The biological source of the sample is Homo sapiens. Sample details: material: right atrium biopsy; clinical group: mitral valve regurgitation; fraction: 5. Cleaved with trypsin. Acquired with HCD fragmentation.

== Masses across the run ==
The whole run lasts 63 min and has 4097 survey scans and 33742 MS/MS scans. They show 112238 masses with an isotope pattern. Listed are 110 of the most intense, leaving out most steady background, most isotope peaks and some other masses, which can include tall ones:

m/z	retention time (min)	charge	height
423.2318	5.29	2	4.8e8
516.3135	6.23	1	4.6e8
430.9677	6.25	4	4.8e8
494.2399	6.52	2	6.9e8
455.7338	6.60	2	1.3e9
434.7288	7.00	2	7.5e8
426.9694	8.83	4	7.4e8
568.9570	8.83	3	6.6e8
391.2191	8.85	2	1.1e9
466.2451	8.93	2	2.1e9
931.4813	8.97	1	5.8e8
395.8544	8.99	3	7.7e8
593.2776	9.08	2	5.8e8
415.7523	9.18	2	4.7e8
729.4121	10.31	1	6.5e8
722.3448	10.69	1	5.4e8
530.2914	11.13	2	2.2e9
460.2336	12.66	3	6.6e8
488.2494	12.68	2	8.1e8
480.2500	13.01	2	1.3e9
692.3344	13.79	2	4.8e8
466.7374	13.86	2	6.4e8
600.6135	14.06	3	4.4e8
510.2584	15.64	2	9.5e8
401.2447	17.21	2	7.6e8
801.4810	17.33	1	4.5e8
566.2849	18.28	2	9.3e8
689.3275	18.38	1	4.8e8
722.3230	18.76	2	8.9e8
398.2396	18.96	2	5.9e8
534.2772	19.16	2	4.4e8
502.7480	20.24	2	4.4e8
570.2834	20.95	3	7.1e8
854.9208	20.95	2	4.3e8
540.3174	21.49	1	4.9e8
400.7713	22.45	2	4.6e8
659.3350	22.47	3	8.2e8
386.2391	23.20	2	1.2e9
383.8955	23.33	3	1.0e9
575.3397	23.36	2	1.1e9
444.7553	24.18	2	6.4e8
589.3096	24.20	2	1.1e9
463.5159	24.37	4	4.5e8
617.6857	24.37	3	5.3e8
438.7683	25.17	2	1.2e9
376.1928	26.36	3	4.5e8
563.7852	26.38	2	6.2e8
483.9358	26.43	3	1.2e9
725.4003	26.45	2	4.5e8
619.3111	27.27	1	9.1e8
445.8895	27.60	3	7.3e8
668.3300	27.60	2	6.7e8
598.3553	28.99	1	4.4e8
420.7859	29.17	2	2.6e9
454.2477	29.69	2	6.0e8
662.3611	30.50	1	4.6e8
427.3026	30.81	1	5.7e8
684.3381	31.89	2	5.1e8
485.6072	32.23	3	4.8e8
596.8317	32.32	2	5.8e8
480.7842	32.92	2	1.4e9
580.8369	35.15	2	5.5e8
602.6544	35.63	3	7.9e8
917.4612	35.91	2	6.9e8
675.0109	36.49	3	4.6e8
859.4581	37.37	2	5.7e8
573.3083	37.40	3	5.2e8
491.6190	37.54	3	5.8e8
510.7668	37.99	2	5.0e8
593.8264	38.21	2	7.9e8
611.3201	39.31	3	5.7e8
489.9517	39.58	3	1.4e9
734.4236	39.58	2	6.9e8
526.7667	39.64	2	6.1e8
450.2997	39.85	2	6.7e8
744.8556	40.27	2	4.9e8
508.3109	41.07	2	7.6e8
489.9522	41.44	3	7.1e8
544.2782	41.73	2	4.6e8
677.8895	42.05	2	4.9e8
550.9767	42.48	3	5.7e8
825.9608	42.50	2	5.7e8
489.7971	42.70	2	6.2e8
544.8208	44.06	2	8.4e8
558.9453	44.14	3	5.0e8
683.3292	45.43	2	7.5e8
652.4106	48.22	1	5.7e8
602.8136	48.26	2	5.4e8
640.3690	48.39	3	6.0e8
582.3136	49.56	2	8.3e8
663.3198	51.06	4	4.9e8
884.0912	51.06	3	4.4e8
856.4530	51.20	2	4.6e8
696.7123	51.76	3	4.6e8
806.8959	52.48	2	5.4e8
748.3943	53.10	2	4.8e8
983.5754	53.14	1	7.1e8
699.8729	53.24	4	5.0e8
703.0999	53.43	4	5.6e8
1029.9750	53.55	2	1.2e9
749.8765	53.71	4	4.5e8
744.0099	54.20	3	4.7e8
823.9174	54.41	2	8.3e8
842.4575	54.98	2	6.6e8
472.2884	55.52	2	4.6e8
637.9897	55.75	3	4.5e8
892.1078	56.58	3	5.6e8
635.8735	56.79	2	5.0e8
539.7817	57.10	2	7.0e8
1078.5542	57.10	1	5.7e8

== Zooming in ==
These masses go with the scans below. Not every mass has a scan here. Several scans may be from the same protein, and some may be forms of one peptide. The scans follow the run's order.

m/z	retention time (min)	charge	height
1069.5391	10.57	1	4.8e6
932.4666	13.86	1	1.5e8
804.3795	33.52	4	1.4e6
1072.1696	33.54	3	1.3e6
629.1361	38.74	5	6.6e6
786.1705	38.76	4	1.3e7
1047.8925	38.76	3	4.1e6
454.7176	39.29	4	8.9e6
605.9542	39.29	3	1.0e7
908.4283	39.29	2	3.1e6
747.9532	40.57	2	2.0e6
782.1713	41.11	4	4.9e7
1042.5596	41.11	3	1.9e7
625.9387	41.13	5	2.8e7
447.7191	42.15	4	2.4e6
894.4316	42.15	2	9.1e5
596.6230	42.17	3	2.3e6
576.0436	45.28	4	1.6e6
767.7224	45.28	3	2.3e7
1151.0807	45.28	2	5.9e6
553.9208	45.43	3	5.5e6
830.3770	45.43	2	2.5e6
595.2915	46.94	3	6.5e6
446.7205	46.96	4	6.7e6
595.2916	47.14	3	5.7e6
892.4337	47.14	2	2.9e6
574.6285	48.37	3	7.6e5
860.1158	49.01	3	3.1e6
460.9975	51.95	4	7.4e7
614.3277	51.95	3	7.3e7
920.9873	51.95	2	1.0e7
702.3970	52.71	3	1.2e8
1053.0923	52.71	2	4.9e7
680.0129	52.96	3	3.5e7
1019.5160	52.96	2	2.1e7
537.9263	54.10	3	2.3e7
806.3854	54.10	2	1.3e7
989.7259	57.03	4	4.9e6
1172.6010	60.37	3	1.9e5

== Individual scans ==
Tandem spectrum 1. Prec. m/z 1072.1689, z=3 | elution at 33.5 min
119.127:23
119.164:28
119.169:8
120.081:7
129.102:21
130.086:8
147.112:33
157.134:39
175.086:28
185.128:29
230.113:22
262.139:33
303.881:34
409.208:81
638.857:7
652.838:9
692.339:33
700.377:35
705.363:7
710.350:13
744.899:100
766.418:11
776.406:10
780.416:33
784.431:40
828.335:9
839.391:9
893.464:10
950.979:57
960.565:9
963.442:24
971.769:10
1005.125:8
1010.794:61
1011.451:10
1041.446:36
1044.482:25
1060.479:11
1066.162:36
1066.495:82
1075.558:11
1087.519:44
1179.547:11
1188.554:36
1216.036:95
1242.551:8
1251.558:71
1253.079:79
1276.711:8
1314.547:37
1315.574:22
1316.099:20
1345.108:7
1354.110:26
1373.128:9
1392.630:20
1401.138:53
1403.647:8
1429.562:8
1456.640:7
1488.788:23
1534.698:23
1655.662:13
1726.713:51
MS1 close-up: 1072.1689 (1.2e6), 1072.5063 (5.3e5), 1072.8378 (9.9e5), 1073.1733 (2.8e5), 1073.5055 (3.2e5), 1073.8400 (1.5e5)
Peak labels: 147.112 -> y1 +K; 262.139 -> y2 +D; 409.208 -> y3 +F; 710.350 -> y5 +W(ox)V; 839.391 -> y6 +E; 1041.446 -> y8 +SD; 1314.547 -> y11 +TGD; 1429.562 -> y12 +D; 1655.662 -> y14 +PE; 828.335 -> y14++; 1726.713 -> y15 +A; 1216.036 -> y22++; 1251.558 -> y23++ +A; 1401.138 -> y26++ +GNK; 1010.794 -> y28+++ +TQ; 185.128 -> b2 +AI; 784.431 -> b8; 1276.711 -> b13; 638.857 -> b13++; 1488.788 -> b15 +PD; 744.899 -> b15++; 780.416 -> b16++ +A; 893.464 -> b18++ +PE; 950.979 -> b19++ +D; 1087.519 -> b22++ +TGD; 1188.554 -> b24++ +SD; 1253.079 -> b25++ +E; 1354.110 -> b26++ +W(ox); 1403.647 -> b27++ +V; 1534.698 -> b29++ +FD; 129.102 -> y1-H2O; 130.086 -> y1-NH3; 692.339 -> y5-H2O; 1242.551 -> y23-H2O++; 1392.630 -> y26-NH3++; 1456.640 -> y27-NH3++; 766.418 -> b8-H2O; 1179.547 -> b24-H2O++; 1345.108 -> b26-H2O++; 157.134 -> a2; 1066.162 -> precursor-H2O+++; 1066.495 -> precursor-NH3+++; 230.113 -> internal-TQ; 120.081 -> imm(F)
Candidate: AITQGNKAPARPAPDAPEDTGDSDEW(ox)VFDK [0.90]

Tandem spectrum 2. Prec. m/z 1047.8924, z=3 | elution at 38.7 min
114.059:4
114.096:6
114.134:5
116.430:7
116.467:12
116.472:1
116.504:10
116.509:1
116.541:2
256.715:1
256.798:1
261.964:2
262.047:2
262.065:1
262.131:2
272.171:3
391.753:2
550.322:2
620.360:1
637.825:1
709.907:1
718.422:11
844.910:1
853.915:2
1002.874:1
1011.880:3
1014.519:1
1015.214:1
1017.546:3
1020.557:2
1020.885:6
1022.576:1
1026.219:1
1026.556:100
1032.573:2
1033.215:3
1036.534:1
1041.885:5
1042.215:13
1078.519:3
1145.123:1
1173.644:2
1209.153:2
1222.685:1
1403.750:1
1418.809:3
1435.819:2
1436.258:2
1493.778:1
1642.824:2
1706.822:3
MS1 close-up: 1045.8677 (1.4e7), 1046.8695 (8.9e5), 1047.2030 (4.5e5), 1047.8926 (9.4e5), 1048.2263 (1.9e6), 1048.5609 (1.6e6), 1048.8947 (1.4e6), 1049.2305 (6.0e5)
Peak labels: 272.171 -> y2 +PR; 391.753 -> y6++; 620.360 -> y10++; 718.422 -> y12++ +PV; 1032.573 -> y18++; 1145.123 -> y21++ +PGA; 1173.644 -> y22++ +G; 1209.153 -> y23++ +A; 1078.519 -> b11; 637.825 -> b13++ +PV; 1706.822 -> b17; 853.915 -> b17++; 1022.576 -> y8-NH3; 1222.685 -> y10-NH3; 1418.809 -> y12-NH3; 709.907 -> y12-NH3++; 1014.519 -> b11-CH4SO; 1642.824 -> b17-CH4SO; 844.910 -> b17-H2O++; 1026.556 -> precursor-CH4SO+++; 1041.885 -> precursor-H2O+++; 1042.215 -> precursor-NH3+++
Candidate: VRAHNM(ox)AGPGAPVTTTEPVTVQEILQRPR [0.90]

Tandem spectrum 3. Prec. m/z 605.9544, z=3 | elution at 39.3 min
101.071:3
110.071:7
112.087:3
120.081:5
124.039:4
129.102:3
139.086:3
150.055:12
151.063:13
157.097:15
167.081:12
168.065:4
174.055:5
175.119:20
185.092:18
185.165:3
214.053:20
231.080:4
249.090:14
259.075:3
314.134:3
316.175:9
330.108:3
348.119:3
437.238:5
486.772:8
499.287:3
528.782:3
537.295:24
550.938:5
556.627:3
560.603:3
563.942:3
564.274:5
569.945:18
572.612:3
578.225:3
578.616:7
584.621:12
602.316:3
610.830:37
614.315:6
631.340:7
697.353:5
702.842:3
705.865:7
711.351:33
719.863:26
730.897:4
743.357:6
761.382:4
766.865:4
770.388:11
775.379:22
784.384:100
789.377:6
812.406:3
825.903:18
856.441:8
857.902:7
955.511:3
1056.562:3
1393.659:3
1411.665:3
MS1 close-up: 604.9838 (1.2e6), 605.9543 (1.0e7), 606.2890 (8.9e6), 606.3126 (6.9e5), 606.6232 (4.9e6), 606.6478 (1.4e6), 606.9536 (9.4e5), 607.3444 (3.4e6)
Peak labels: 175.119 -> y1 +R; 631.340 -> y4 +HYR; 316.175 -> y4++; 437.238 -> y6++ +LE; 486.772 -> y7++ +V; 537.295 -> y8++ +T; 610.830 -> y9++ +F; 719.863 -> y10++ +W(diox); 784.384 -> y11++ +E; 857.902 -> y12++ +M(ox); 249.090 -> b2 +TM(ox); 614.315 -> y4-NH3; 743.357 -> y5-NH3; 856.441 -> y6-NH3; 955.511 -> y7-NH3; 1056.562 -> y8-NH3; 528.782 -> y8-NH3++; 602.316 -> y9-NH3++; 711.351 -> y10-NH3++; 775.379 -> y11-H2O++; 825.903 -> y12-CH4SO++; 185.092 -> b2-CH4SO; 231.080 -> b2-H2O; 314.134 -> b3-CH4SO; 584.621 -> precursor-CH4SO+++; 330.108 -> internal-EW(diox)-H2O; 348.119 -> internal-EW(diox); 110.071 -> imm(H); 112.087 -> imm(R-NH3); 120.081 -> imm(F)
Candidate: TM(ox)EW(diox)FTVLEHYRR [0.90]

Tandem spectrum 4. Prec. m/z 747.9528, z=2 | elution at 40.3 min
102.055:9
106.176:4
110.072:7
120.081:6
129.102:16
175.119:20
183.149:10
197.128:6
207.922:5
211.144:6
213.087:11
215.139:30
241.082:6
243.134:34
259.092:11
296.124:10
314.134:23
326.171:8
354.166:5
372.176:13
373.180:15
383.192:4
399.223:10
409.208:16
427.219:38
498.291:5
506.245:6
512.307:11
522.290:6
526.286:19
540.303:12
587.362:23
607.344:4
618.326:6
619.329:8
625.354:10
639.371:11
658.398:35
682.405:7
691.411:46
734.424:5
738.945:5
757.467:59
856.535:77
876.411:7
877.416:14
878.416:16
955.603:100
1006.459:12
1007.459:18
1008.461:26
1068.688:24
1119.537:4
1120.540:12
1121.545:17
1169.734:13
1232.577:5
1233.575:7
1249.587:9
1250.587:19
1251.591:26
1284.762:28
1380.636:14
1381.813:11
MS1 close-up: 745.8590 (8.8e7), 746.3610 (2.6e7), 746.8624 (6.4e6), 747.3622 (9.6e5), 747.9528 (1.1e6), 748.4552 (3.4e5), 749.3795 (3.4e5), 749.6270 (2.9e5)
Peak labels: 175.119 -> y1 +R; 587.362 -> y5; 658.398 -> y6 +A; 757.467 -> y7 +V; 856.535 -> y8 +V; 955.603 -> y9 +V; 1068.688 -> y10 +I; 1169.734 -> y11 +T; 1284.762 -> y12 +D; 1381.813 -> y13 +P; 691.411 -> y13++; 211.144 -> b2 +IP; 326.171 -> b3 +D; 427.219 -> b4 +T; 540.303 -> b5 +I; 639.371 -> b6 +V; 682.405 -> y13-H2O++; 409.208 -> b4-H2O; 522.290 -> b5-H2O; 183.149 -> a2; 399.223 -> a4; 512.307 -> a5; 738.945 -> precursor-H2O++; 197.128 -> internal-TI-H2O; 213.087 -> internal-PD; 215.139 -> internal-TI; 296.124 -> internal-PDT-H2O; 314.134 -> internal-PDT; 526.286 -> internal-PDTIV; 625.354 -> internal-PDTIVV
Candidate: IPDTIVVVAGNKLR [0.99]

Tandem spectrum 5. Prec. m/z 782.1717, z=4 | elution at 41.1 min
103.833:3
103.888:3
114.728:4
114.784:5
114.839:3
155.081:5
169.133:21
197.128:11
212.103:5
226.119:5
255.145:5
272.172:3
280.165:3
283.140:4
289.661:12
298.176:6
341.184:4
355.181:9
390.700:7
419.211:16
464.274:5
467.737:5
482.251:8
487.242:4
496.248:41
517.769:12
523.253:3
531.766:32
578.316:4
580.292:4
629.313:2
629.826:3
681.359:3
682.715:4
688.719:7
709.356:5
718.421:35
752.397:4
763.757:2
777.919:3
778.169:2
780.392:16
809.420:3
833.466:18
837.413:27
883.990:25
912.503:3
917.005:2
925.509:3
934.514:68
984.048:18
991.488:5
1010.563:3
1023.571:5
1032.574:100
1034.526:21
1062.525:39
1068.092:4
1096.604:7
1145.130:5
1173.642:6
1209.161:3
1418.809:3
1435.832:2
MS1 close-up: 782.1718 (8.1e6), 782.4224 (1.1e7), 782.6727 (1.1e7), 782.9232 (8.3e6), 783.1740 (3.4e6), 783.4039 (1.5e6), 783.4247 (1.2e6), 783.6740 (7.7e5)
Against scan 2, this peptide measures about 16.00 Da lighter. The peaks in common include that scan's y2, y12++, y18++, y21++, y22++ and y23++. Moved by the same mass, divided by the ion's charge: that scan's b11 to 1062.525, b13++ to 629.826.
Peak labels: 272.172 -> y2 +PR; 1435.832 -> y12; 718.421 -> y12++; 833.466 -> y14++ +TE; 883.990 -> y15++ +T; 934.514 -> y16++ +T; 984.048 -> y17++ +V; 1032.574 -> y18++ +P; 688.719 -> y18+++; 1068.092 -> y19++ +A; 1096.604 -> y20++ +G; 1145.130 -> y21++ +P; 763.757 -> y21+++; 1173.642 -> y22++ +G; 1209.161 -> y23++ +A; 464.274 -> b4; 578.316 -> b5 +N; 289.661 -> b5++; 709.356 -> b6 +M; 355.181 -> b6++; 780.392 -> b7 +A; 390.700 -> b7++; 837.413 -> b8 +G; 419.211 -> b8++; 467.737 -> b9++ +P; 991.488 -> b10 +G; 496.248 -> b10++; 1062.525 -> b11 +A; 531.766 -> b11++; 580.292 -> b12++ +P; 629.826 -> b13++ +V; 255.145 -> y2-NH3; 1418.809 -> y12-NH3; 925.509 -> y16-H2O++; 1023.571 -> y18-H2O++; 487.242 -> b10-H2O++; 523.253 -> b11-NH3++; 681.359 -> a6; 752.397 -> a7; 809.420 -> a8; 1034.526 -> a11; 777.919 -> precursor-NH3++++; 155.081 -> internal-GP; 169.133 -> internal-PV-CO; 197.128 -> internal-PV; 212.103 -> internal-GPG; 226.119 -> internal-AGP; 280.165 -> internal-PVT-H2O; 283.140 -> internal-AGPG; 298.176 -> internal-PVT; 629.313 -> internal-PVTTTE; 778.169 -> precursor-NH3++++ isotope
Candidate: VRAHNMAGPGAPVTTTEPVTVQEILQRPR [0.99]

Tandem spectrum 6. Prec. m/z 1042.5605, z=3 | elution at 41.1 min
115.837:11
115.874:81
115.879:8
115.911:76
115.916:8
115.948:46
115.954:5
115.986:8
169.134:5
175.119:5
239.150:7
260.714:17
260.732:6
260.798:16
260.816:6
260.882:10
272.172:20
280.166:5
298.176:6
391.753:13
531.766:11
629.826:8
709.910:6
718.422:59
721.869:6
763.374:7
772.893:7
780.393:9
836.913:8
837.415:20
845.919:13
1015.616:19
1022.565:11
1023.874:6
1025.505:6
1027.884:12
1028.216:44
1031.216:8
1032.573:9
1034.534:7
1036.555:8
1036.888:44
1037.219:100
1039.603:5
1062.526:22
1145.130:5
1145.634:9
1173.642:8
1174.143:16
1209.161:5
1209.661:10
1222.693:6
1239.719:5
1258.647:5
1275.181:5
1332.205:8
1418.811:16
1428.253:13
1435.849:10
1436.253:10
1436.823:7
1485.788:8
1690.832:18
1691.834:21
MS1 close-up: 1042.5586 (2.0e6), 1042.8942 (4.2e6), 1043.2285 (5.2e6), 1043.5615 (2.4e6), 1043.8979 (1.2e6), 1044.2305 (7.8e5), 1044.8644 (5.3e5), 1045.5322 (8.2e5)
Same neutral mass as scan 5, in a different charge state and at about the same time. The peaks in common include that scan's b13++, y2, y12, y12++, y18++, y21++, y22++ and y23++.
Peak labels: 175.119 -> y1 +R; 272.172 -> y2 +P; 391.753 -> y6++; 1039.603 -> y8 +QE; 1239.719 -> y10 +TV; 1435.849 -> y12 +PV; 718.422 -> y12++; 1032.573 -> y18++; 1145.130 -> y21++ +PGA; 1173.642 -> y22++ +G; 1209.161 -> y23++ +A; 780.393 -> b7; 837.415 -> b8 +G; 1062.526 -> b11 +PGA; 531.766 -> b11++; 1258.647 -> b13 +PV; 629.826 -> b13++; 1690.832 -> b17; 845.919 -> b17++; 1022.565 -> y8-NH3; 1222.693 -> y10-NH3; 1418.811 -> y12-NH3; 709.910 -> y12-NH3++; 239.150 -> b2-NH3; 721.869 -> b15-H2O++; 836.913 -> b17-H2O++; 1034.534 -> a11; 1036.555 -> precursor-H2O+++; 1036.888 -> precursor-NH3+++; 280.166 -> internal-PVT-H2O; 298.176 -> internal-PVT; 1037.219 -> precursor-NH3+++ isotope; 1145.634 -> y21++ isotope; 1174.143 -> y22++ isotope; 1209.661 -> y23++ isotope; 1691.834 -> b17 isotope
Candidate: VRAHNMAGPGAPVTTTEPVTVQEILQRPR [0.90]

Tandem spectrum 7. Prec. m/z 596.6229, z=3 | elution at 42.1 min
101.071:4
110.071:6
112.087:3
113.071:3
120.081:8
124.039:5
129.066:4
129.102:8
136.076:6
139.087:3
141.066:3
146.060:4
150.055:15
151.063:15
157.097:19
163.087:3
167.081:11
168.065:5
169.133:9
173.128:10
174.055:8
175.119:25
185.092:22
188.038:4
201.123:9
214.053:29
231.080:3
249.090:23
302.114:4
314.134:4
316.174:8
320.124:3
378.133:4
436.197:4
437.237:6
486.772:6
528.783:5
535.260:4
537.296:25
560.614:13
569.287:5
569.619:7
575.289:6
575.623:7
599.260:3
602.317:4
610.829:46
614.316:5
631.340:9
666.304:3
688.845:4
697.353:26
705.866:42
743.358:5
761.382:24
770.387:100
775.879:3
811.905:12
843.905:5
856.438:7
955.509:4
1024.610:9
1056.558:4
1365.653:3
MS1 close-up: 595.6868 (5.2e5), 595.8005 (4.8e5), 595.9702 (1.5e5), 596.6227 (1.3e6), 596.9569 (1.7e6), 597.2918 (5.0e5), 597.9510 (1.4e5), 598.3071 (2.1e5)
Relative to scan 3, the neutral mass is about 27.99 Da lighter. Shared peaks include that scan's b2, y1, y4, y4++, y6++, y7++, y8++ and y9++. Shifted by that mass, divided by the ion's charge: that scan's y10++ to 705.866, y11++ to 770.387, y12++ to 843.905.
Peak labels: 175.119 -> y1 +R; 631.340 -> y4 +HYR; 316.174 -> y4++; 437.237 -> y6++ +LE; 486.772 -> y7++ +V; 537.296 -> y8++ +T; 610.829 -> y9++ +F; 705.866 -> y10++ +W(kyn); 770.387 -> y11++ +E; 843.905 -> y12++ +M(ox); 249.090 -> b2 +TM(ox); 378.133 -> b3 +E; 614.316 -> y4-NH3; 743.358 -> y5-NH3; 856.438 -> y6-NH3; 955.509 -> y7-NH3; 1056.558 -> y8-NH3; 528.783 -> y8-NH3++; 602.317 -> y9-NH3++; 697.353 -> y10-NH3++; 761.382 -> y11-H2O++; 811.905 -> y12-CH4SO++; 185.092 -> b2-CH4SO; 231.080 -> b2-H2O; 314.134 -> b3-CH4SO; 575.289 -> precursor-CH4SO+++; 173.128 -> internal-TV-CO; 201.123 -> internal-TV; 302.114 -> internal-EW(kyn)-H2O; 320.124 -> internal-EW(kyn); 110.071 -> imm(H); 112.087 -> imm(R-NH3); 120.081 -> imm(F); 136.076 -> imm(Y); 575.623 -> precursor-CH4SO+++ isotope
Candidate: TM(ox)EW(kyn)FTVLEHYRR [0.90]

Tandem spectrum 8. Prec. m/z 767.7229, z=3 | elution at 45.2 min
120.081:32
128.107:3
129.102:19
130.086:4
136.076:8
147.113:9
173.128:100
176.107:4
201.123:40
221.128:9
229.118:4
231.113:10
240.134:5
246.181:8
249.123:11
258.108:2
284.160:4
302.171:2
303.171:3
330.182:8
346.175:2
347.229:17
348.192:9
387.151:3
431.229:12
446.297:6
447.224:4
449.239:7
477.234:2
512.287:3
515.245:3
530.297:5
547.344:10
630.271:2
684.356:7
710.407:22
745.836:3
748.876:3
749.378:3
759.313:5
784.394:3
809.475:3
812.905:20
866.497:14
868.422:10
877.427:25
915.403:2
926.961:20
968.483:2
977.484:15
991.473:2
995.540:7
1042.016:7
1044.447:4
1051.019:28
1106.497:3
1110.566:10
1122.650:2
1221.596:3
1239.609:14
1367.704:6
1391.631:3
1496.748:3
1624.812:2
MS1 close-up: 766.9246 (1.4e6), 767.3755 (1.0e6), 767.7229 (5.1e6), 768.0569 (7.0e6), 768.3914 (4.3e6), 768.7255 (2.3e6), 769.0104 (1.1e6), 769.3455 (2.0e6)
Peak labels: 147.113 -> y1 +K; 246.181 -> y2 +V; 347.229 -> y3 +T; 446.297 -> y4 +V; 547.344 -> y5 +T; 710.407 -> y6 +Y; 809.475 -> y7 +V; 866.497 -> y8 +G; 995.540 -> y9 +E; 1110.566 -> y10 +D; 1239.609 -> y11 +E; 1367.704 -> y12 +K; 684.356 -> y12++; 1496.748 -> y13 +E; 748.876 -> y13++; 784.394 -> y14++ +A; 1624.812 -> y15 +G; 812.905 -> y15++; 877.427 -> y16++ +E; 926.961 -> y17++ +V; 977.484 -> y18++ +T; 1051.019 -> y19++ +F; 201.123 -> b2 +SI; 348.192 -> b3 +F; 449.239 -> b4 +T; 129.102 -> y1-H2O; 130.086 -> y1-NH3; 1221.596 -> y11-H2O; 868.422 -> y16-H2O++; 968.483 -> y18-H2O++; 1042.016 -> y19-H2O++; 330.182 -> b3-H2O; 431.229 -> b4-H2O; 530.297 -> b5-H2O; 173.128 -> a2; 221.128 -> internal-FT-CO; 229.118 -> internal-VE; 231.113 -> internal-FT-H2O; 249.123 -> internal-FT; 258.108 -> internal-EGA; 284.160 -> internal-TVT-H2O; 302.171 -> internal-TVT; 387.151 -> internal-EGAE; 477.234 -> internal-FTVE; 120.081 -> imm(F); 136.076 -> imm(Y); 749.378 -> y13++ isotope
Candidate: SIFTVEGAEKEDEGVYTVTVK [0.99]

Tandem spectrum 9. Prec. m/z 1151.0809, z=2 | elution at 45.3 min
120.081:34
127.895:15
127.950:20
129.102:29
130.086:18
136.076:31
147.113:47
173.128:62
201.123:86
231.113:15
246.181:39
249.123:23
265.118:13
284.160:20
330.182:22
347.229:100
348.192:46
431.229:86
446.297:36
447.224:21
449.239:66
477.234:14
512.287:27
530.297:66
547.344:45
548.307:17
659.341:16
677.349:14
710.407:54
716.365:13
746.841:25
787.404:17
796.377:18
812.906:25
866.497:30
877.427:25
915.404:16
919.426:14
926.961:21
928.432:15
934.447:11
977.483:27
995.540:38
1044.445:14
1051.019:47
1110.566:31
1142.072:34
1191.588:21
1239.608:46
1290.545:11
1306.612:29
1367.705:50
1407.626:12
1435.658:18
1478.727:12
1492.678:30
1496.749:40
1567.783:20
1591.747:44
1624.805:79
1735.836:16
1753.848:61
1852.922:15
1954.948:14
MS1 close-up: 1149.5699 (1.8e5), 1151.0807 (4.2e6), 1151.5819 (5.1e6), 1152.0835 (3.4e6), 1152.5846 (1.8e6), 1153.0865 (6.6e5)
Same neutral mass as scan 8, at another charge and at about the same time. Recurring here: that scan's y12, y13, y15, y15++, y16++, y17++, y18++ and y19++.
Peak labels: 147.113 -> y1 +K; 246.181 -> y2 +V; 347.229 -> y3 +T; 446.297 -> y4 +V; 547.344 -> y5 +T; 710.407 -> y6 +Y; 866.497 -> y8 +GV; 995.540 -> y9 +E; 1110.566 -> y10 +D; 1239.608 -> y11 +E; 1367.705 -> y12 +K; 1496.749 -> y13 +E; 1567.783 -> y14 +A; 1624.805 -> y15 +G; 812.906 -> y15++; 1753.848 -> y16 +E; 877.427 -> y16++; 1852.922 -> y17 +V; 926.961 -> y17++; 977.483 -> y18++ +T; 1051.019 -> y19++ +F; 201.123 -> b2 +SI; 348.192 -> b3 +F; 449.239 -> b4 +T; 548.307 -> b5 +V; 677.349 -> b6 +E; 934.447 -> b9 +GAE; 1191.588 -> b11 +KE; 1306.612 -> b12 +D; 1435.658 -> b13 +E; 1492.678 -> b14 +G; 746.841 -> b14++; 1591.747 -> b15 +V; 796.377 -> b15++; 928.432 -> b17++ +YT; 129.102 -> y1-H2O; 130.086 -> y1-NH3; 1478.727 -> y13-H2O; 1735.836 -> y16-H2O; 330.182 -> b3-H2O; 431.229 -> b4-H2O; 530.297 -> b5-H2O; 659.341 -> b6-H2O; 716.365 -> b7-H2O; 787.404 -> b8-H2O; 919.426 -> b17-H2O++; 173.128 -> a2; 1142.072 -> precursor-H2O++; 231.113 -> internal-FT-H2O; 249.123 -> internal-FT; 265.118 -> internal-YT; 477.234 -> internal-FTVE; 120.081 -> imm(F); 136.076 -> imm(Y)
Candidate: SIFTVEGAEKEDEGVYTVTVK [0.99]

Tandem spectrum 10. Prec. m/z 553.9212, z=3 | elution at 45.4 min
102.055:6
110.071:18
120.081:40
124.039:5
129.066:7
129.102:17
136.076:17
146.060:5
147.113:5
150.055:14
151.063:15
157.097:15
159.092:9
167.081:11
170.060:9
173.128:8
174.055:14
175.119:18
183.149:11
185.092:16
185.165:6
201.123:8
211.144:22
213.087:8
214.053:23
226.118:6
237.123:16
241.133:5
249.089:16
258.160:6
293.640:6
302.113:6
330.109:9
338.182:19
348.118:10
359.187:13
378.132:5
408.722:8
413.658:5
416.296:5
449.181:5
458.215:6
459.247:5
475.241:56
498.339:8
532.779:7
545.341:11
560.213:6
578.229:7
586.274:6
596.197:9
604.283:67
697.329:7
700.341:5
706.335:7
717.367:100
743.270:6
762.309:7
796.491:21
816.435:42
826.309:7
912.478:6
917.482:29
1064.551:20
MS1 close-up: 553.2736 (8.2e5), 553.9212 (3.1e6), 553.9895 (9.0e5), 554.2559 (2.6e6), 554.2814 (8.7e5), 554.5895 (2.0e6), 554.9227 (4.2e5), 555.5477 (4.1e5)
Against scan 3, this peptide measures about 156.10 Da lighter. Recurring here: scan 3's b2 and y1. Shifted by that mass, divided by the ion's charge: scan 3's y4 to 475.241 (y3 here), y6++ to 359.187 (y5++ here), y7++ to 408.722 (y6++ here), y8++ to 459.247 (y7++ here), y9++ to 532.779 (y8++ here).
Peak labels: 175.119 -> y1 +R; 338.182 -> y2 +Y; 475.241 -> y3 +H; 604.283 -> y4 +E; 717.367 -> y5 +L; 359.187 -> y5++; 816.435 -> y6 +V; 408.722 -> y6++; 917.482 -> y7 +T; 459.247 -> y7++; 1064.551 -> y8 +F; 532.779 -> y8++; 706.335 -> y10++ +EW(diox); 249.089 -> b2 +TM(ox); 378.132 -> b3 +E; 596.197 -> b4 +W(diox); 743.270 -> b5 +F; 458.215 -> y3-NH3; 586.274 -> y4-H2O; 293.640 -> y4-H2O++; 700.341 -> y5-NH3; 697.329 -> y10-H2O++; 185.092 -> b2-CH4SO; 826.309 -> b6-H2O; 173.128 -> internal-TV-CO; 201.123 -> internal-TV; 330.109 -> internal-EW(diox)-H2O; 348.118 -> internal-EW(diox); 102.055 -> imm(E); 110.071 -> imm(H); 120.081 -> imm(F); 136.076 -> imm(Y); 159.092 -> imm(W)
Candidate: TM(ox)EW(diox)FTVLEHYR [0.90]

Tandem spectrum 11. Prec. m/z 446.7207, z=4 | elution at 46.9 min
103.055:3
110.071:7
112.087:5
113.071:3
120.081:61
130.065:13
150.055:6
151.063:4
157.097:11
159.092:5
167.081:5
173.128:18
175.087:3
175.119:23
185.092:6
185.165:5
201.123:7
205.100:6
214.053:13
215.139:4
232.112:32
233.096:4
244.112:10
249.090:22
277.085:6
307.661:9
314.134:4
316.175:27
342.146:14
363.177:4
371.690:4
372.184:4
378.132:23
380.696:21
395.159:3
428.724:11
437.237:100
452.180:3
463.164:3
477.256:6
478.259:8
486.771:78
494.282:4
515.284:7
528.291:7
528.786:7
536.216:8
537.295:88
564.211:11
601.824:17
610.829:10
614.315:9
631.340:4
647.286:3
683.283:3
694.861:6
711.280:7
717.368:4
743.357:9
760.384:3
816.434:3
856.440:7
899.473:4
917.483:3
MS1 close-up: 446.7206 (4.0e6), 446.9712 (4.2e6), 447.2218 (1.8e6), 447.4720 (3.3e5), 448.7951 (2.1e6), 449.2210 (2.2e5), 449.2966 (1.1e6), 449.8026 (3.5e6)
Against scan 7, the neutral mass is about 3.99 Da lighter. The peaks in common include that scan's b3, y1, y4, y4++, y6++, y7++, y8++ and y9++.
Peak labels: 175.119 -> y1 +R; 494.282 -> y3 +YR; 631.340 -> y4 +H; 316.175 -> y4++; 760.384 -> y5 +E; 380.696 -> y5++; 437.237 -> y6++ +L; 486.771 -> y7++ +V; 537.295 -> y8++ +T; 610.829 -> y9++ +F; 249.090 -> b2 +TM(ox); 378.132 -> b3 +E; 564.211 -> b4 +W; 711.280 -> b5 +F; 477.256 -> y3-NH3; 614.315 -> y4-NH3; 307.661 -> y4-NH3++; 743.357 -> y5-NH3; 371.690 -> y5-H2O++; 372.184 -> y5-NH3++; 856.440 -> y6-NH3; 428.724 -> y6-NH3++; 478.259 -> y7-NH3++; 528.291 -> y8-H2O++; 528.786 -> y8-NH3++; 601.824 -> y9-H2O++; 694.861 -> y10-H2O++; 185.092 -> b2-CH4SO; 314.134 -> b3-CH4SO; 536.216 -> a4; 683.283 -> a5; 173.128 -> internal-TV-CO; 201.123 -> internal-TV; 277.085 -> internal-M(ox)E; 463.164 -> internal-M(ox)EW; 110.071 -> imm(H); 112.087 -> imm(R-NH3); 120.081 -> imm(F); 159.092 -> imm(W)
Candidate: TM(ox)EWFTVLEHYRR [0.99]

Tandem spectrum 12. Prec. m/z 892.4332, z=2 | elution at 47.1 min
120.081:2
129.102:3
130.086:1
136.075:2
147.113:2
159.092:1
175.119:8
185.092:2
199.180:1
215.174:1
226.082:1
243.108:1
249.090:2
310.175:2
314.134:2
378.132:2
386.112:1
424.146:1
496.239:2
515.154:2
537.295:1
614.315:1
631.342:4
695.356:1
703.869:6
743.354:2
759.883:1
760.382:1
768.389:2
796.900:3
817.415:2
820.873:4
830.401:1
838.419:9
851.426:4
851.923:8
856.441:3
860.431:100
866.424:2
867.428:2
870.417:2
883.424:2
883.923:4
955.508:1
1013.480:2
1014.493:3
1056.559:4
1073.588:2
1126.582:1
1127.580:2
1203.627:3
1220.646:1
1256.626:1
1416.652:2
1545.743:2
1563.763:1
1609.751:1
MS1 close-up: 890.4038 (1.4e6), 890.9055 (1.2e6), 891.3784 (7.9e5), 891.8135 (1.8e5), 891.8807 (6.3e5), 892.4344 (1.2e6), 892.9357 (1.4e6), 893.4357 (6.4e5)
The same neutral mass as scan 11, at another charge and at about the same time. Shared peaks include that scan's b2, b3, y1, y4, y5 and y8++.
Peak labels: 175.119 -> y1 +R; 631.342 -> y4 +HYR; 760.382 -> y5 +E; 1073.588 -> y8 +TVL; 537.295 -> y8++; 1220.646 -> y9 +F; 703.869 -> y10++ +W; 768.389 -> y11++ +E; 249.090 -> b2 +TM(ox); 378.132 -> b3 +E; 1609.751 -> b12; 614.315 -> y4-NH3; 743.354 -> y5-NH3; 856.441 -> y6-NH3; 955.508 -> y7-NH3; 1056.559 -> y8-NH3; 1203.627 -> y9-NH3; 695.356 -> y10-NH3++; 759.883 -> y11-NH3++; 185.092 -> b2-CH4SO; 314.134 -> b3-CH4SO; 1545.743 -> b12-CH4SO; 860.431 -> precursor-CH4SO++; 883.424 -> precursor-H2O++; 883.923 -> precursor-NH3++; 120.081 -> imm(F); 136.075 -> imm(Y); 159.092 -> imm(W)
Candidate: TM(ox)EWFTVLEHYRR [0.99]

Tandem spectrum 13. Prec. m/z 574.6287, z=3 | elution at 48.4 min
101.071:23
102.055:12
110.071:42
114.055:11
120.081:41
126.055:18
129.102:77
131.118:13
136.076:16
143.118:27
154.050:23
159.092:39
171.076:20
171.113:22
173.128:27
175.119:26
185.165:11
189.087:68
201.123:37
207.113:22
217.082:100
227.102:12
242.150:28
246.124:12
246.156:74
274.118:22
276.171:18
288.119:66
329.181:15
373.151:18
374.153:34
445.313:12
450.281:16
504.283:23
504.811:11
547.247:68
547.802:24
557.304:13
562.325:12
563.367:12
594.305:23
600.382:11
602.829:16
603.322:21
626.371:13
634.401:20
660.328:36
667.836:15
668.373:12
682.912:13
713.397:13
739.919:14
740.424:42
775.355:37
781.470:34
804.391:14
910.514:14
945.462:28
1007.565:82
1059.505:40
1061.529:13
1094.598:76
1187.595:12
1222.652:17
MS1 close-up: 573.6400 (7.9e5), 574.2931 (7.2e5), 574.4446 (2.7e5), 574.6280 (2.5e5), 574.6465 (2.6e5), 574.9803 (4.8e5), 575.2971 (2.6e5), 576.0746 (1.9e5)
Peak labels: 175.119 -> y1 +R; 246.156 -> y2 +A; 547.247 -> y5 +GED; 660.328 -> y6 +L; 775.355 -> y7 +D; 945.462 -> y9 +GL; 1059.505 -> y10 +N; 1187.595 -> y11 +K; 594.305 -> y11++; 667.836 -> y12++ +F; 804.391 -> y14++ +SW; 201.123 -> b2 +IS; 1061.529 -> b9; 173.128 -> a2; 102.055 -> imm(E); 120.081 -> imm(F); 159.092 -> imm(W)
Candidate: ISWFKNGLDLGEDAR with an M+1 precursor [0.99]

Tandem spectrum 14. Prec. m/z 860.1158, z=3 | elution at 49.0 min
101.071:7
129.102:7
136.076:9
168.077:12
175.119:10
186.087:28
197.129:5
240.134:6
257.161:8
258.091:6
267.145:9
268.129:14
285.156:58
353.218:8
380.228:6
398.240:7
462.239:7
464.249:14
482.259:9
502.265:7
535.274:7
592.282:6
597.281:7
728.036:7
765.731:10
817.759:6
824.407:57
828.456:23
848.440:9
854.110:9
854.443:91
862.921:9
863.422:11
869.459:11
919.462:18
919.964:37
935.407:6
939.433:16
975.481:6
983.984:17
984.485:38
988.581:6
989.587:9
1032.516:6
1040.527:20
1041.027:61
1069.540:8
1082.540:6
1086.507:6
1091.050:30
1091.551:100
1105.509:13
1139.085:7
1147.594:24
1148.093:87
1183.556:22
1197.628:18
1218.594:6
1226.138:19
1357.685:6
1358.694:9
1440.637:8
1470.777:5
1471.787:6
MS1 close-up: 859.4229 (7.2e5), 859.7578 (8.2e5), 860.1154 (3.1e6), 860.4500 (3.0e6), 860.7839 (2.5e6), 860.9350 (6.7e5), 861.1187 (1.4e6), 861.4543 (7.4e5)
Peak labels: 175.119 -> y1 +R; 168.077 -> y2++ +C(cam); 597.281 -> y4 +YV; 824.407 -> y7 +GGI; 939.433 -> y8 +D; 1086.507 -> y9 +F; 1183.556 -> y10 +P; 592.282 -> y10++; 1440.637 -> y12 +PC(cam); 862.921 -> y14++ +RK; 919.462 -> y15++ +I; 983.984 -> y16++ +E; 1040.527 -> y17++ +L; 1091.050 -> y18++ +T; 1147.594 -> y19++ +L; 186.087 -> b2 +QG; 285.156 -> b3 +V; 398.240 -> b4 +L; 1082.540 -> y18-NH3++; 1139.085 -> y19-NH3++; 267.145 -> b3-H2O; 268.129 -> b3-NH3; 380.228 -> b4-H2O; 482.259 -> b5-NH3; 869.459 -> b15-NH3++; 101.071 -> a1; 257.161 -> a3; 854.110 -> precursor-H2O+++; 854.443 -> precursor-NH3+++; 258.091 -> internal-PC(cam); 136.076 -> imm(Y); 863.422 -> y14++ isotope; 919.964 -> y15++ isotope; 984.485 -> y16++ isotope
Candidate: QGVLTLEIRKPC(cam)PFDGGIYVC(cam)R [0.99]
Probably mixed in: TPVGFIGLGNMGNPM(ox)AK [z=2] - 462.239 -> y4; 502.265 -> b5; 935.407 -> y9; 1105.509 -> y11; 1218.594 -> y12

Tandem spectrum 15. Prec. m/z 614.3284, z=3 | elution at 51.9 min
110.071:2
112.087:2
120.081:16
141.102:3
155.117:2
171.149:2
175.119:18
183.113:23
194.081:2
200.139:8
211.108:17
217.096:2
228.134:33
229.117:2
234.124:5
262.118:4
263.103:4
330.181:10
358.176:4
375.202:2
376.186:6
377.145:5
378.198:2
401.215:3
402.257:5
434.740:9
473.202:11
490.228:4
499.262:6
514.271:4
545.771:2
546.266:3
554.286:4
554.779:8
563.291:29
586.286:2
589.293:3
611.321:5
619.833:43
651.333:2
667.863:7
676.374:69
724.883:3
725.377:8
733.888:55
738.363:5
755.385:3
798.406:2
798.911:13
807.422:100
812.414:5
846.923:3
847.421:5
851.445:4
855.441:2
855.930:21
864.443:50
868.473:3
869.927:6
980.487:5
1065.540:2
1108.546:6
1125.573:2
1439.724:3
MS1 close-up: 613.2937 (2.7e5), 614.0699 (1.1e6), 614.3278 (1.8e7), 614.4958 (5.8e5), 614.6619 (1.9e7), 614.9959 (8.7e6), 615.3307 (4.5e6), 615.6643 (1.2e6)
Peak labels: 175.119 -> y1 +R; 402.257 -> y3 +AR; 755.385 -> y6 +SHE; 378.198 -> y6++; 868.473 -> y7 +L; 434.740 -> y7++; 499.262 -> y8++ +E; 1125.573 -> y9 +Q; 563.291 -> y9++; 619.833 -> y10++ +I; 676.374 -> y11++ +L; 733.888 -> y12++ +D; 807.422 -> y13++ +F; 864.443 -> y14++ +N; 228.134 -> b2 +LN; 375.202 -> b3 +F; 490.228 -> b4 +D; 1439.724 -> b12; 514.271 -> y4-NH3; 651.333 -> y5-NH3; 738.363 -> y6-NH3; 851.445 -> y7-NH3; 980.487 -> y8-NH3; 1108.546 -> y9-NH3; 554.286 -> y9-H2O++; 554.779 -> y9-NH3++; 611.321 -> y10-NH3++; 667.863 -> y11-NH3++; 724.883 -> y12-H2O++; 725.377 -> y12-NH3++; 798.911 -> y13-NH3++; 855.441 -> y14-H2O++; 855.930 -> y14-NH3++; 211.108 -> b2-NH3; 358.176 -> b3-NH3; 473.202 -> b4-NH3; 586.286 -> b5-NH3; 200.139 -> a2; 229.117 -> internal-DL; 234.124 -> internal-NF-CO; 262.118 -> internal-NF; 263.103 -> internal-FD; 376.186 -> internal-FDL; 377.145 -> internal-NFD; 110.071 -> imm(H); 112.087 -> imm(R-NH3); 120.081 -> imm(F)
Candidate: LNFDLIQELSHEARR [0.99]

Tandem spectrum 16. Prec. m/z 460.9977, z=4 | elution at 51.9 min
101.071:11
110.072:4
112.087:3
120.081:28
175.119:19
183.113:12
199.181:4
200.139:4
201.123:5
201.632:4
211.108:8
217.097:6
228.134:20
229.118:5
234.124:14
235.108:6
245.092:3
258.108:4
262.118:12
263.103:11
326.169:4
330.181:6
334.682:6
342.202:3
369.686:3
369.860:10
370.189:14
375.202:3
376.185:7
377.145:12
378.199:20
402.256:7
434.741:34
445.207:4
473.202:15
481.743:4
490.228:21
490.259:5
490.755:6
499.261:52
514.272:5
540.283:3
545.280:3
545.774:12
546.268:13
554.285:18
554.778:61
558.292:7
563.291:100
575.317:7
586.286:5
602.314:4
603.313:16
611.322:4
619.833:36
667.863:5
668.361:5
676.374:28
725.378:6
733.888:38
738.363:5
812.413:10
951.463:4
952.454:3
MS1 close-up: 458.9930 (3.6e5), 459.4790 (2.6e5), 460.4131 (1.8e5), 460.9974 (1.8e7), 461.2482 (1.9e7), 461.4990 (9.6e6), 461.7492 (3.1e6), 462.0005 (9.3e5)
The same neutral mass as scan 15, in a different charge state and at about the same time. Shared peaks include scan 15's y3, y6++, y7++, y8++, y9++, y10++, y11++ and y12++.
Peak labels: 175.119 -> y1 +R; 402.256 -> y3 +AR; 201.632 -> y3++; 668.361 -> y5 +HE; 334.682 -> y5++; 378.199 -> y6++ +S; 434.741 -> y7++ +L; 499.261 -> y8++ +E; 563.291 -> y9++ +Q; 619.833 -> y10++ +I; 676.374 -> y11++ +L; 733.888 -> y12++ +D; 228.134 -> b2 +LN; 375.202 -> b3 +F; 490.228 -> b4 +D; 603.313 -> b5 +L; 514.272 -> y4-NH3; 326.169 -> y5-NH3++; 738.363 -> y6-NH3; 369.686 -> y6-NH3++; 490.259 -> y8-H2O++; 554.285 -> y9-H2O++; 554.778 -> y9-NH3++; 611.322 -> y10-NH3++; 667.863 -> y11-NH3++; 725.378 -> y12-NH3++; 211.108 -> b2-NH3; 473.202 -> b4-NH3; 586.286 -> b5-NH3; 200.139 -> a2; 575.317 -> a5; 183.113 -> internal-LS-H2O; 201.123 -> internal-LS; 229.118 -> internal-DL; 234.124 -> internal-NF-CO; 235.108 -> internal-FD-CO; 258.108 -> internal-QE; 262.118 -> internal-NF; 263.103 -> internal-FD; 342.202 -> internal-DLI; 376.185 -> internal-FDL; 377.145 -> internal-NFD; 101.071 -> imm(Q); 110.072 -> imm(H); 112.087 -> imm(R-NH3); 120.081 -> imm(F)
Candidate: LNFDLIQELSHEARR [0.99]

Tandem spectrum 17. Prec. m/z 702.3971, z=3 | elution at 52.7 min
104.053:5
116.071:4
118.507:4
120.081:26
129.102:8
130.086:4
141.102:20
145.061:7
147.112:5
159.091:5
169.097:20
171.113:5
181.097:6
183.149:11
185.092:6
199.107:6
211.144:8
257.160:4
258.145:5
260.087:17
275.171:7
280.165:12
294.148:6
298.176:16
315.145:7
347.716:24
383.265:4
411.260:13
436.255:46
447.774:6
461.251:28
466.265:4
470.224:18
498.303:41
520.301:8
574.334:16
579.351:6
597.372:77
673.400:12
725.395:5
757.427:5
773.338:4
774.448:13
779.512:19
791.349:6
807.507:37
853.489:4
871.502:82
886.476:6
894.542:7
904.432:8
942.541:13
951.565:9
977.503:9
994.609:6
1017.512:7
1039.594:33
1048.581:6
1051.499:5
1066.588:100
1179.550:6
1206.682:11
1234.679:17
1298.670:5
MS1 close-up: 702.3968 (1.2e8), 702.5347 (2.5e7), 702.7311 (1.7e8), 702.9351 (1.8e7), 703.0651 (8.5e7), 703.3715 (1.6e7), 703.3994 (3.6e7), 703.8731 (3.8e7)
Peak labels: 147.112 -> y1 +K; 275.171 -> y2 +Q; 461.251 -> y3 +W; 574.334 -> y4 +I; 673.400 -> y5 +V; 774.448 -> y6 +T; 871.502 -> y7 +P; 436.255 -> y7++; 942.541 -> y8 +A; 1039.594 -> y9 +P; 520.301 -> y9++; 1298.670 -> y12 +SGD; 498.303 -> b4; 597.372 -> b5 +V; 347.716 -> b6++ +P; 807.507 -> b7 +I; 894.542 -> b8 +S; 447.774 -> b8++; 951.565 -> b9 +G; 1066.588 -> b10 +D; 1234.679 -> b12 +PA; 129.102 -> y1-H2O; 130.086 -> y1-NH3; 257.160 -> y2-H2O; 258.145 -> y2-NH3; 757.427 -> y6-NH3; 853.489 -> y7-H2O; 1048.581 -> b10-H2O; 779.512 -> a7; 1206.682 -> a12; 141.102 -> internal-PA-CO; 145.061 -> internal-SG; 169.097 -> internal-PA; 171.113 -> internal-PT-CO; 181.097 -> internal-PT-H2O; 183.149 -> internal-PI-CO; 199.107 -> internal-PT; 211.144 -> internal-PI; 260.087 -> internal-SGD; 280.165 -> internal-PIS-H2O; 298.176 -> internal-PIS; 315.145 -> internal-WQ; 411.260 -> internal-PTVI; 466.265 -> internal-PAPTV; 470.224 -> internal-PISGD; 579.351 -> internal-PAPTVI; 725.395 -> internal-PTVIWQ; 159.091 -> imm(W)
Candidate: LRLDVPISGDPAPTVIWQK [0.99]

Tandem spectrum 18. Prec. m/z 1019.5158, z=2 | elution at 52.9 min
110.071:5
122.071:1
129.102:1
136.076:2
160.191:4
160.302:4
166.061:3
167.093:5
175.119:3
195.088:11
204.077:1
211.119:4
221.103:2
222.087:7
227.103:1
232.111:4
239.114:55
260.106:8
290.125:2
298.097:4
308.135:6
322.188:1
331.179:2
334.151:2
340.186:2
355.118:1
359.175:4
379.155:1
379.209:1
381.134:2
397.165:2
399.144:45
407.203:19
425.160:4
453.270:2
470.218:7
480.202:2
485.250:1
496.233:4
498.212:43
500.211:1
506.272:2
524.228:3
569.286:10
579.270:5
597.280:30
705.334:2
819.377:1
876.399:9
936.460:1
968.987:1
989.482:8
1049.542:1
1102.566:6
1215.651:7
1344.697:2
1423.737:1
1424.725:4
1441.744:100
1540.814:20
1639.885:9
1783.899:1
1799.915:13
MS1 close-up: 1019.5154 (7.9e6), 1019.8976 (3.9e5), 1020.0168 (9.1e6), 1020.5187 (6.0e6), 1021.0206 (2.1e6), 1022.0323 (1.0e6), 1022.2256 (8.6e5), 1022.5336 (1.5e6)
Peak labels: 175.119 -> y1 +R; 322.188 -> y2 +F; 485.250 -> y3 +Y; 705.334 -> y5 +GY; 819.377 -> y6 +N; 876.399 -> y7 +G; 989.482 -> y8 +I; 1102.566 -> y9 +I; 1215.651 -> y10 +L; 1344.697 -> y11 +E; 1441.744 -> y12 +P; 1540.814 -> y13 +V; 1639.885 -> y14 +V; 1799.915 -> y15 +C(cam); 968.987 -> y16++ +H; 239.114 -> b2 +TH; 399.144 -> b3 +C(cam); 498.212 -> b4 +V; 597.280 -> b5 +V; 936.460 -> b8 +PEL; 1049.542 -> b9 +I; 1423.737 -> y12-H2O; 1424.725 -> y12-NH3; 221.103 -> b2-H2O; 381.134 -> b3-H2O; 480.202 -> b4-H2O; 579.270 -> b5-H2O; 211.119 -> a2; 470.218 -> a4; 569.286 -> a5; 227.103 -> internal-PE; 232.111 -> internal-C(cam)V-CO; 260.106 -> internal-C(cam)V; 298.097 -> internal-HC(cam); 340.186 -> internal-PEL; 359.175 -> internal-C(cam)VV; 397.165 -> internal-HC(cam)V; 453.270 -> internal-PELI; 496.233 -> internal-HC(cam)VV; 110.071 -> imm(H); 136.076 -> imm(Y)
Candidate: THC(cam)VVPELIIGNGYYFR [0.99]

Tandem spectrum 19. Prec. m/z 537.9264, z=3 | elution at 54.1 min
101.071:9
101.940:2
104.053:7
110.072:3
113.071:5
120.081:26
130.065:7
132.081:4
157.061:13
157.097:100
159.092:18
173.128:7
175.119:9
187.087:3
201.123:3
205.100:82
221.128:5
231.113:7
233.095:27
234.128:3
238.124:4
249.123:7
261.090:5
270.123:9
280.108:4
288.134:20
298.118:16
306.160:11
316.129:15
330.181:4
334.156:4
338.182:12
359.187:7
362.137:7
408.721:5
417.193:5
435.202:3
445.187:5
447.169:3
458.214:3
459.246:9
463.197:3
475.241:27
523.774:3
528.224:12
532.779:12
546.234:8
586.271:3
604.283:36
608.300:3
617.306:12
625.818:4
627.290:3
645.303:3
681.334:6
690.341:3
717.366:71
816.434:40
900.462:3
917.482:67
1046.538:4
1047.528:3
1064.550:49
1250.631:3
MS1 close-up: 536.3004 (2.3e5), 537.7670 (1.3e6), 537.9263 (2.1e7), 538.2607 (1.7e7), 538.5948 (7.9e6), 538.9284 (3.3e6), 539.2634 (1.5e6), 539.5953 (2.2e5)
Relative to scan 10, the neutral mass is about 47.98 Da lighter. The peaks in common include that scan's y5, y5++, y6, y6++, y7, y7++, y8 and y8++.
Peak labels: 175.119 -> y1 +R; 338.182 -> y2 +Y; 475.241 -> y3 +H; 238.124 -> y3++; 604.283 -> y4 +E; 717.366 -> y5 +L; 359.187 -> y5++; 816.434 -> y6 +V; 408.721 -> y6++; 917.482 -> y7 +T; 459.246 -> y7++; 1064.550 -> y8 +F; 532.779 -> y8++; 1250.631 -> y9 +W; 625.818 -> y9++; 690.341 -> y10++ +E; 233.095 -> b2 +TM; 362.137 -> b3 +E; 458.214 -> y3-NH3; 586.271 -> y4-H2O; 900.462 -> y7-NH3; 1046.538 -> y8-H2O; 1047.528 -> y8-NH3; 523.774 -> y8-H2O++; 617.306 -> y9-NH3++; 681.334 -> y10-H2O++; 205.100 -> a2; 173.128 -> internal-TV-CO; 201.123 -> internal-TV; 221.128 -> internal-FT-CO; 231.113 -> internal-FT-H2O; 249.123 -> internal-FT; 261.090 -> internal-ME; 288.134 -> internal-EW-CO; 298.118 -> internal-EW-H2O; 306.160 -> internal-WF-CO; 316.129 -> internal-EW; 334.156 -> internal-WF; 417.193 -> internal-WFT-H2O; 435.202 -> internal-WFT; 445.187 -> internal-EWF-H2O; 447.169 -> internal-MEW; 463.197 -> internal-EWF; 104.053 -> imm(M); 110.072 -> imm(H); 120.081 -> imm(F); 159.092 -> imm(W)
Candidate: TMEWFTVLEHYR [0.99]

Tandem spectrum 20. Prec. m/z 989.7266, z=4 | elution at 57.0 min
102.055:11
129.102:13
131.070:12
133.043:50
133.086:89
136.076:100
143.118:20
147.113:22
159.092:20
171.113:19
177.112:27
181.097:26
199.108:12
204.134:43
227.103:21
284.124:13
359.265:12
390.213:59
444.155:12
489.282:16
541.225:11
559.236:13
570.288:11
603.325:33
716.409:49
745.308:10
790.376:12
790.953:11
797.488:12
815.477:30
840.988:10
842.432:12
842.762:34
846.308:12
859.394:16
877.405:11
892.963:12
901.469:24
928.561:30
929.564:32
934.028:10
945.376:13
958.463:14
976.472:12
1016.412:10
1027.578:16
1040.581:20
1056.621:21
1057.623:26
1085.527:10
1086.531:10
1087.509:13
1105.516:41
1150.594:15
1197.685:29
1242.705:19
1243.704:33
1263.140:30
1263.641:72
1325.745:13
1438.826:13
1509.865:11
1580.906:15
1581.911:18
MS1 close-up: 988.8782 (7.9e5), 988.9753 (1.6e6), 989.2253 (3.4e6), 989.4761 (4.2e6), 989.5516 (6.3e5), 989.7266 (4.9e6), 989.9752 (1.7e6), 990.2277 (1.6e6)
Peak labels: 147.113 -> y1 +K; 359.265 -> y3 +LV; 797.488 -> y7; 1027.578 -> y9 +TE; 1197.685 -> y11 +GL; 1325.745 -> y12 +Q; 1438.826 -> y13 +L; 1509.865 -> y14 +A; 1580.906 -> y15 +A; 790.953 -> y15++; 1263.140 -> y23++; 842.432 -> y23+++; 570.288 -> b7; 790.376 -> b9 +GY; 877.405 -> b10 +S; 976.472 -> b11 +V; 1105.516 -> b12 +E; 859.394 -> b10-H2O; 958.463 -> b11-H2O; 1087.509 -> b12-H2O; 129.102 -> a2; 284.124 -> internal-PEG; 444.155 -> internal-C(cam)PEG; 102.055 -> imm(E); 133.043 -> imm(C(cam)); 136.076 -> imm(Y); 159.092 -> imm(W); 842.762 -> y23+++ isotope; 1263.641 -> y23++ isotope; 1581.911 -> y15 isotope
Candidate: VGAGGLDGYSVEYC(cam)PEGC(cam)SEWVAALQGLTEHTSILVK with an M+3 precursor [0.90]

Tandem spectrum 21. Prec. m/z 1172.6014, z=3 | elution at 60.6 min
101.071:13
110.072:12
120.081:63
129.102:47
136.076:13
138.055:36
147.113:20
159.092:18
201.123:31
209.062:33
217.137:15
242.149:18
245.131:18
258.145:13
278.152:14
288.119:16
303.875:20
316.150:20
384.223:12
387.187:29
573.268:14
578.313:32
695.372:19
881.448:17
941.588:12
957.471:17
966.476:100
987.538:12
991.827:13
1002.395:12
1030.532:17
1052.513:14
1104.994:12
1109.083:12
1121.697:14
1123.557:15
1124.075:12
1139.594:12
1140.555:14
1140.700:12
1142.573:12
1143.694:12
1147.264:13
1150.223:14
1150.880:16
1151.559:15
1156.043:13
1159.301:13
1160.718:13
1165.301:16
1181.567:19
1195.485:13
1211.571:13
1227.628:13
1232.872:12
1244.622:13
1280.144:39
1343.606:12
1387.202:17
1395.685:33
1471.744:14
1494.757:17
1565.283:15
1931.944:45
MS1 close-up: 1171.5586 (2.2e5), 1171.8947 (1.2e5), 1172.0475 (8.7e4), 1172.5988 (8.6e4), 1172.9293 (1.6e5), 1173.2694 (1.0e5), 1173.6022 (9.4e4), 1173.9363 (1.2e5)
Peak labels: 147.113 -> y1 +K; 695.372 -> y6; 881.448 -> y7 +W; 1395.685 -> y12; 1494.757 -> y13 +V; 1931.944 -> y17; 966.476 -> y17++; 1030.532 -> y18++ +K; 1244.622 -> y21++ +LEW; 1280.144 -> y22++ +A; 1387.202 -> y24++ +N(deam)V; 1565.283 -> y27++ +WGL; 201.123 -> b2 +VT; 316.150 -> b3 +D; 387.187 -> b4 +A; 573.268 -> b5 +W; 957.471 -> b9; 129.102 -> y1-H2O; 258.145 -> y2-NH3; 1052.513 -> b19-NH3++; 288.119 -> internal-TDA; 101.071 -> imm(Q); 136.076 -> imm(Y); 159.092 -> imm(W)
Candidate: VTDAWGLN(deam)VALEWKPPQDVGNTELWGYTVQK [0.60] / VTDAWGLNVALEWKPPQDVGNTELWGYTVQK with an M+1 precursor [0.30]
A deamidated peptide is hard to tell from a heavier isotope of the unmodified one.

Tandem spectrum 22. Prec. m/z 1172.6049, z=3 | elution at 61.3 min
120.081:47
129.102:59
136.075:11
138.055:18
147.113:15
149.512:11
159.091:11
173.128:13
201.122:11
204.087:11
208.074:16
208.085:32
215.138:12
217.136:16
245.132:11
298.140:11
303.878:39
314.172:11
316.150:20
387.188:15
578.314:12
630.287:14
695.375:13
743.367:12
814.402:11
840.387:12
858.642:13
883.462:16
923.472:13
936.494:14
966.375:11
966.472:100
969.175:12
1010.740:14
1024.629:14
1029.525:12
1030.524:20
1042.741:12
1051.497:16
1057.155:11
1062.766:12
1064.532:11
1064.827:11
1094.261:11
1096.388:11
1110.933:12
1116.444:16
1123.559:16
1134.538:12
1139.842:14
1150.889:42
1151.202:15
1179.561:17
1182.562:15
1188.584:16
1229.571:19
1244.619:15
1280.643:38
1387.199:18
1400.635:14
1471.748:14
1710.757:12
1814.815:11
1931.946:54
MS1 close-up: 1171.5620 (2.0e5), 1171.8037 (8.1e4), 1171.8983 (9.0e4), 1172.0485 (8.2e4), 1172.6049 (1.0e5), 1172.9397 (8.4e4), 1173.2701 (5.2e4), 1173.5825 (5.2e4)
Peak labels: 147.113 -> y1 +K; 695.375 -> y6; 1123.559 -> y9 +ELW; 1931.946 -> y17; 966.472 -> y17++; 1030.524 -> y18++ +K; 1244.619 -> y21++ +LEW; 1471.748 -> y26++; 201.122 -> b2 +VT; 316.150 -> b3 +D; 387.188 -> b4 +A; 630.287 -> b6 +WG; 743.367 -> b7 +L; 129.102 -> y1-H2O; 1179.561 -> y20-NH3++; 298.140 -> b3-H2O; 840.387 -> b8-NH3; 173.128 -> a2; 314.172 -> internal-ALE; 136.075 -> imm(Y); 159.091 -> imm(W)
Candidate: VTDAWGLNVALEWKPPQDVGNTELWGYTVQK with an M+1 precursor [0.85]

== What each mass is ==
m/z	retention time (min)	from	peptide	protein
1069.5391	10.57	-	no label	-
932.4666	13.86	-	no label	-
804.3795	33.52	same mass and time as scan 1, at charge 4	AITQGNKAPARPAPDAPEDTGDSDEW(ox)VFDK	MYBPC3
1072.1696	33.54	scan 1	AITQGNKAPARPAPDAPEDTGDSDEW(ox)VFDK	MYBPC3
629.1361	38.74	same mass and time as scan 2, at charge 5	VRAHNM(ox)AGPGAPVTTTEPVTVQEILQRPR	MYBPC3
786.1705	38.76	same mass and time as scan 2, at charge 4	VRAHNM(ox)AGPGAPVTTTEPVTVQEILQRPR	MYBPC3
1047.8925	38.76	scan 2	VRAHNM(ox)AGPGAPVTTTEPVTVQEILQRPR	MYBPC3
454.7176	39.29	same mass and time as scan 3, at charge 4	TM(ox)EW(diox)FTVLEHYRR	MYBPC3
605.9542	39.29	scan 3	TM(ox)EW(diox)FTVLEHYRR	MYBPC3
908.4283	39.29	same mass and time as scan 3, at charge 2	TM(ox)EW(diox)FTVLEHYRR	MYBPC3
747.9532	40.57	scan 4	IPDTIVVVAGNKLR	MYBPC3
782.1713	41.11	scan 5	VRAHNMAGPGAPVTTTEPVTVQEILQRPR	MYBPC3
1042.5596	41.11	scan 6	VRAHNMAGPGAPVTTTEPVTVQEILQRPR	MYBPC3
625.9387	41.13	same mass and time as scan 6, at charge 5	VRAHNMAGPGAPVTTTEPVTVQEILQRPR	MYBPC3
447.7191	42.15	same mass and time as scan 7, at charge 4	TM(ox)EW(kyn)FTVLEHYRR	MYBPC3
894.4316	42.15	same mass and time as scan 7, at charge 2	TM(ox)EW(kyn)FTVLEHYRR	MYBPC3
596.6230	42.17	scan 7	TM(ox)EW(kyn)FTVLEHYRR	MYBPC3
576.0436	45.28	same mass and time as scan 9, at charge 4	SIFTVEGAEKEDEGVYTVTVK	MYBPC3
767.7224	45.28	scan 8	SIFTVEGAEKEDEGVYTVTVK	MYBPC3
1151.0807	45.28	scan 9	SIFTVEGAEKEDEGVYTVTVK	MYBPC3
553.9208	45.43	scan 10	TM(ox)EW(diox)FTVLEHYR	MYBPC3
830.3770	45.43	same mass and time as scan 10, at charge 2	TM(ox)EW(diox)FTVLEHYR	MYBPC3
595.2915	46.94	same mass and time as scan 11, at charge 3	TM(ox)EWFTVLEHYRR	MYBPC3
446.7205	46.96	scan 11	TM(ox)EWFTVLEHYRR	MYBPC3
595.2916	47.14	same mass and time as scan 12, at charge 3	TM(ox)EWFTVLEHYRR	MYBPC3
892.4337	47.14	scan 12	TM(ox)EWFTVLEHYRR	MYBPC3
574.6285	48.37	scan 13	ISWFKNGLDLGEDAR with an M+1 precursor	MYBPC3
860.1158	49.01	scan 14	QGVLTLEIRKPC(cam)PFDGGIYVC(cam)R	MYBPC3
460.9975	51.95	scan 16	LNFDLIQELSHEARR	MYBPC3
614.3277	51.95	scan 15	LNFDLIQELSHEARR	MYBPC3
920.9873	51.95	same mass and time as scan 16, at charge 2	LNFDLIQELSHEARR	MYBPC3
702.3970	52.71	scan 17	LRLDVPISGDPAPTVIWQK	MYBPC3
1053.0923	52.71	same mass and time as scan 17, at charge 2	LRLDVPISGDPAPTVIWQK	MYBPC3
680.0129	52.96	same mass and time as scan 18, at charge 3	THC(cam)VVPELIIGNGYYFR	MYBPC3
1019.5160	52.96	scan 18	THC(cam)VVPELIIGNGYYFR	MYBPC3
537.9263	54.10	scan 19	TMEWFTVLEHYR	MYBPC3
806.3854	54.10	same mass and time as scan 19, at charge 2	TMEWFTVLEHYR	MYBPC3
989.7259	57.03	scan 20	VGAGGLDGYSVEYC(cam)PEGC(cam)SEWVAALQGLTEHTSILVK with an M+3 precursor	MYBPC3
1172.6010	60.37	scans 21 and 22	VTDAWGLNVALEWKPPQDVGNTELWGYTVQK with an M+1 precursor	MYBPC3

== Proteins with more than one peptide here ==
- Scans 1, 2, 3, 4, 5, 6, 7, 8, 9, 10, 11, 12, 13, 14, 15, 16, 17, 18, 19, 20, 21 and 22: 13 peptides of Myosin-binding protein C, cardiac-type (MYBPC3, Q14896). These scans cover residues 655-715, 734-754, 821-835, 896-932, 944-972, 1074-1104, 1109-1138, 1212-1226 and 1233-1254 of its 1274 residues.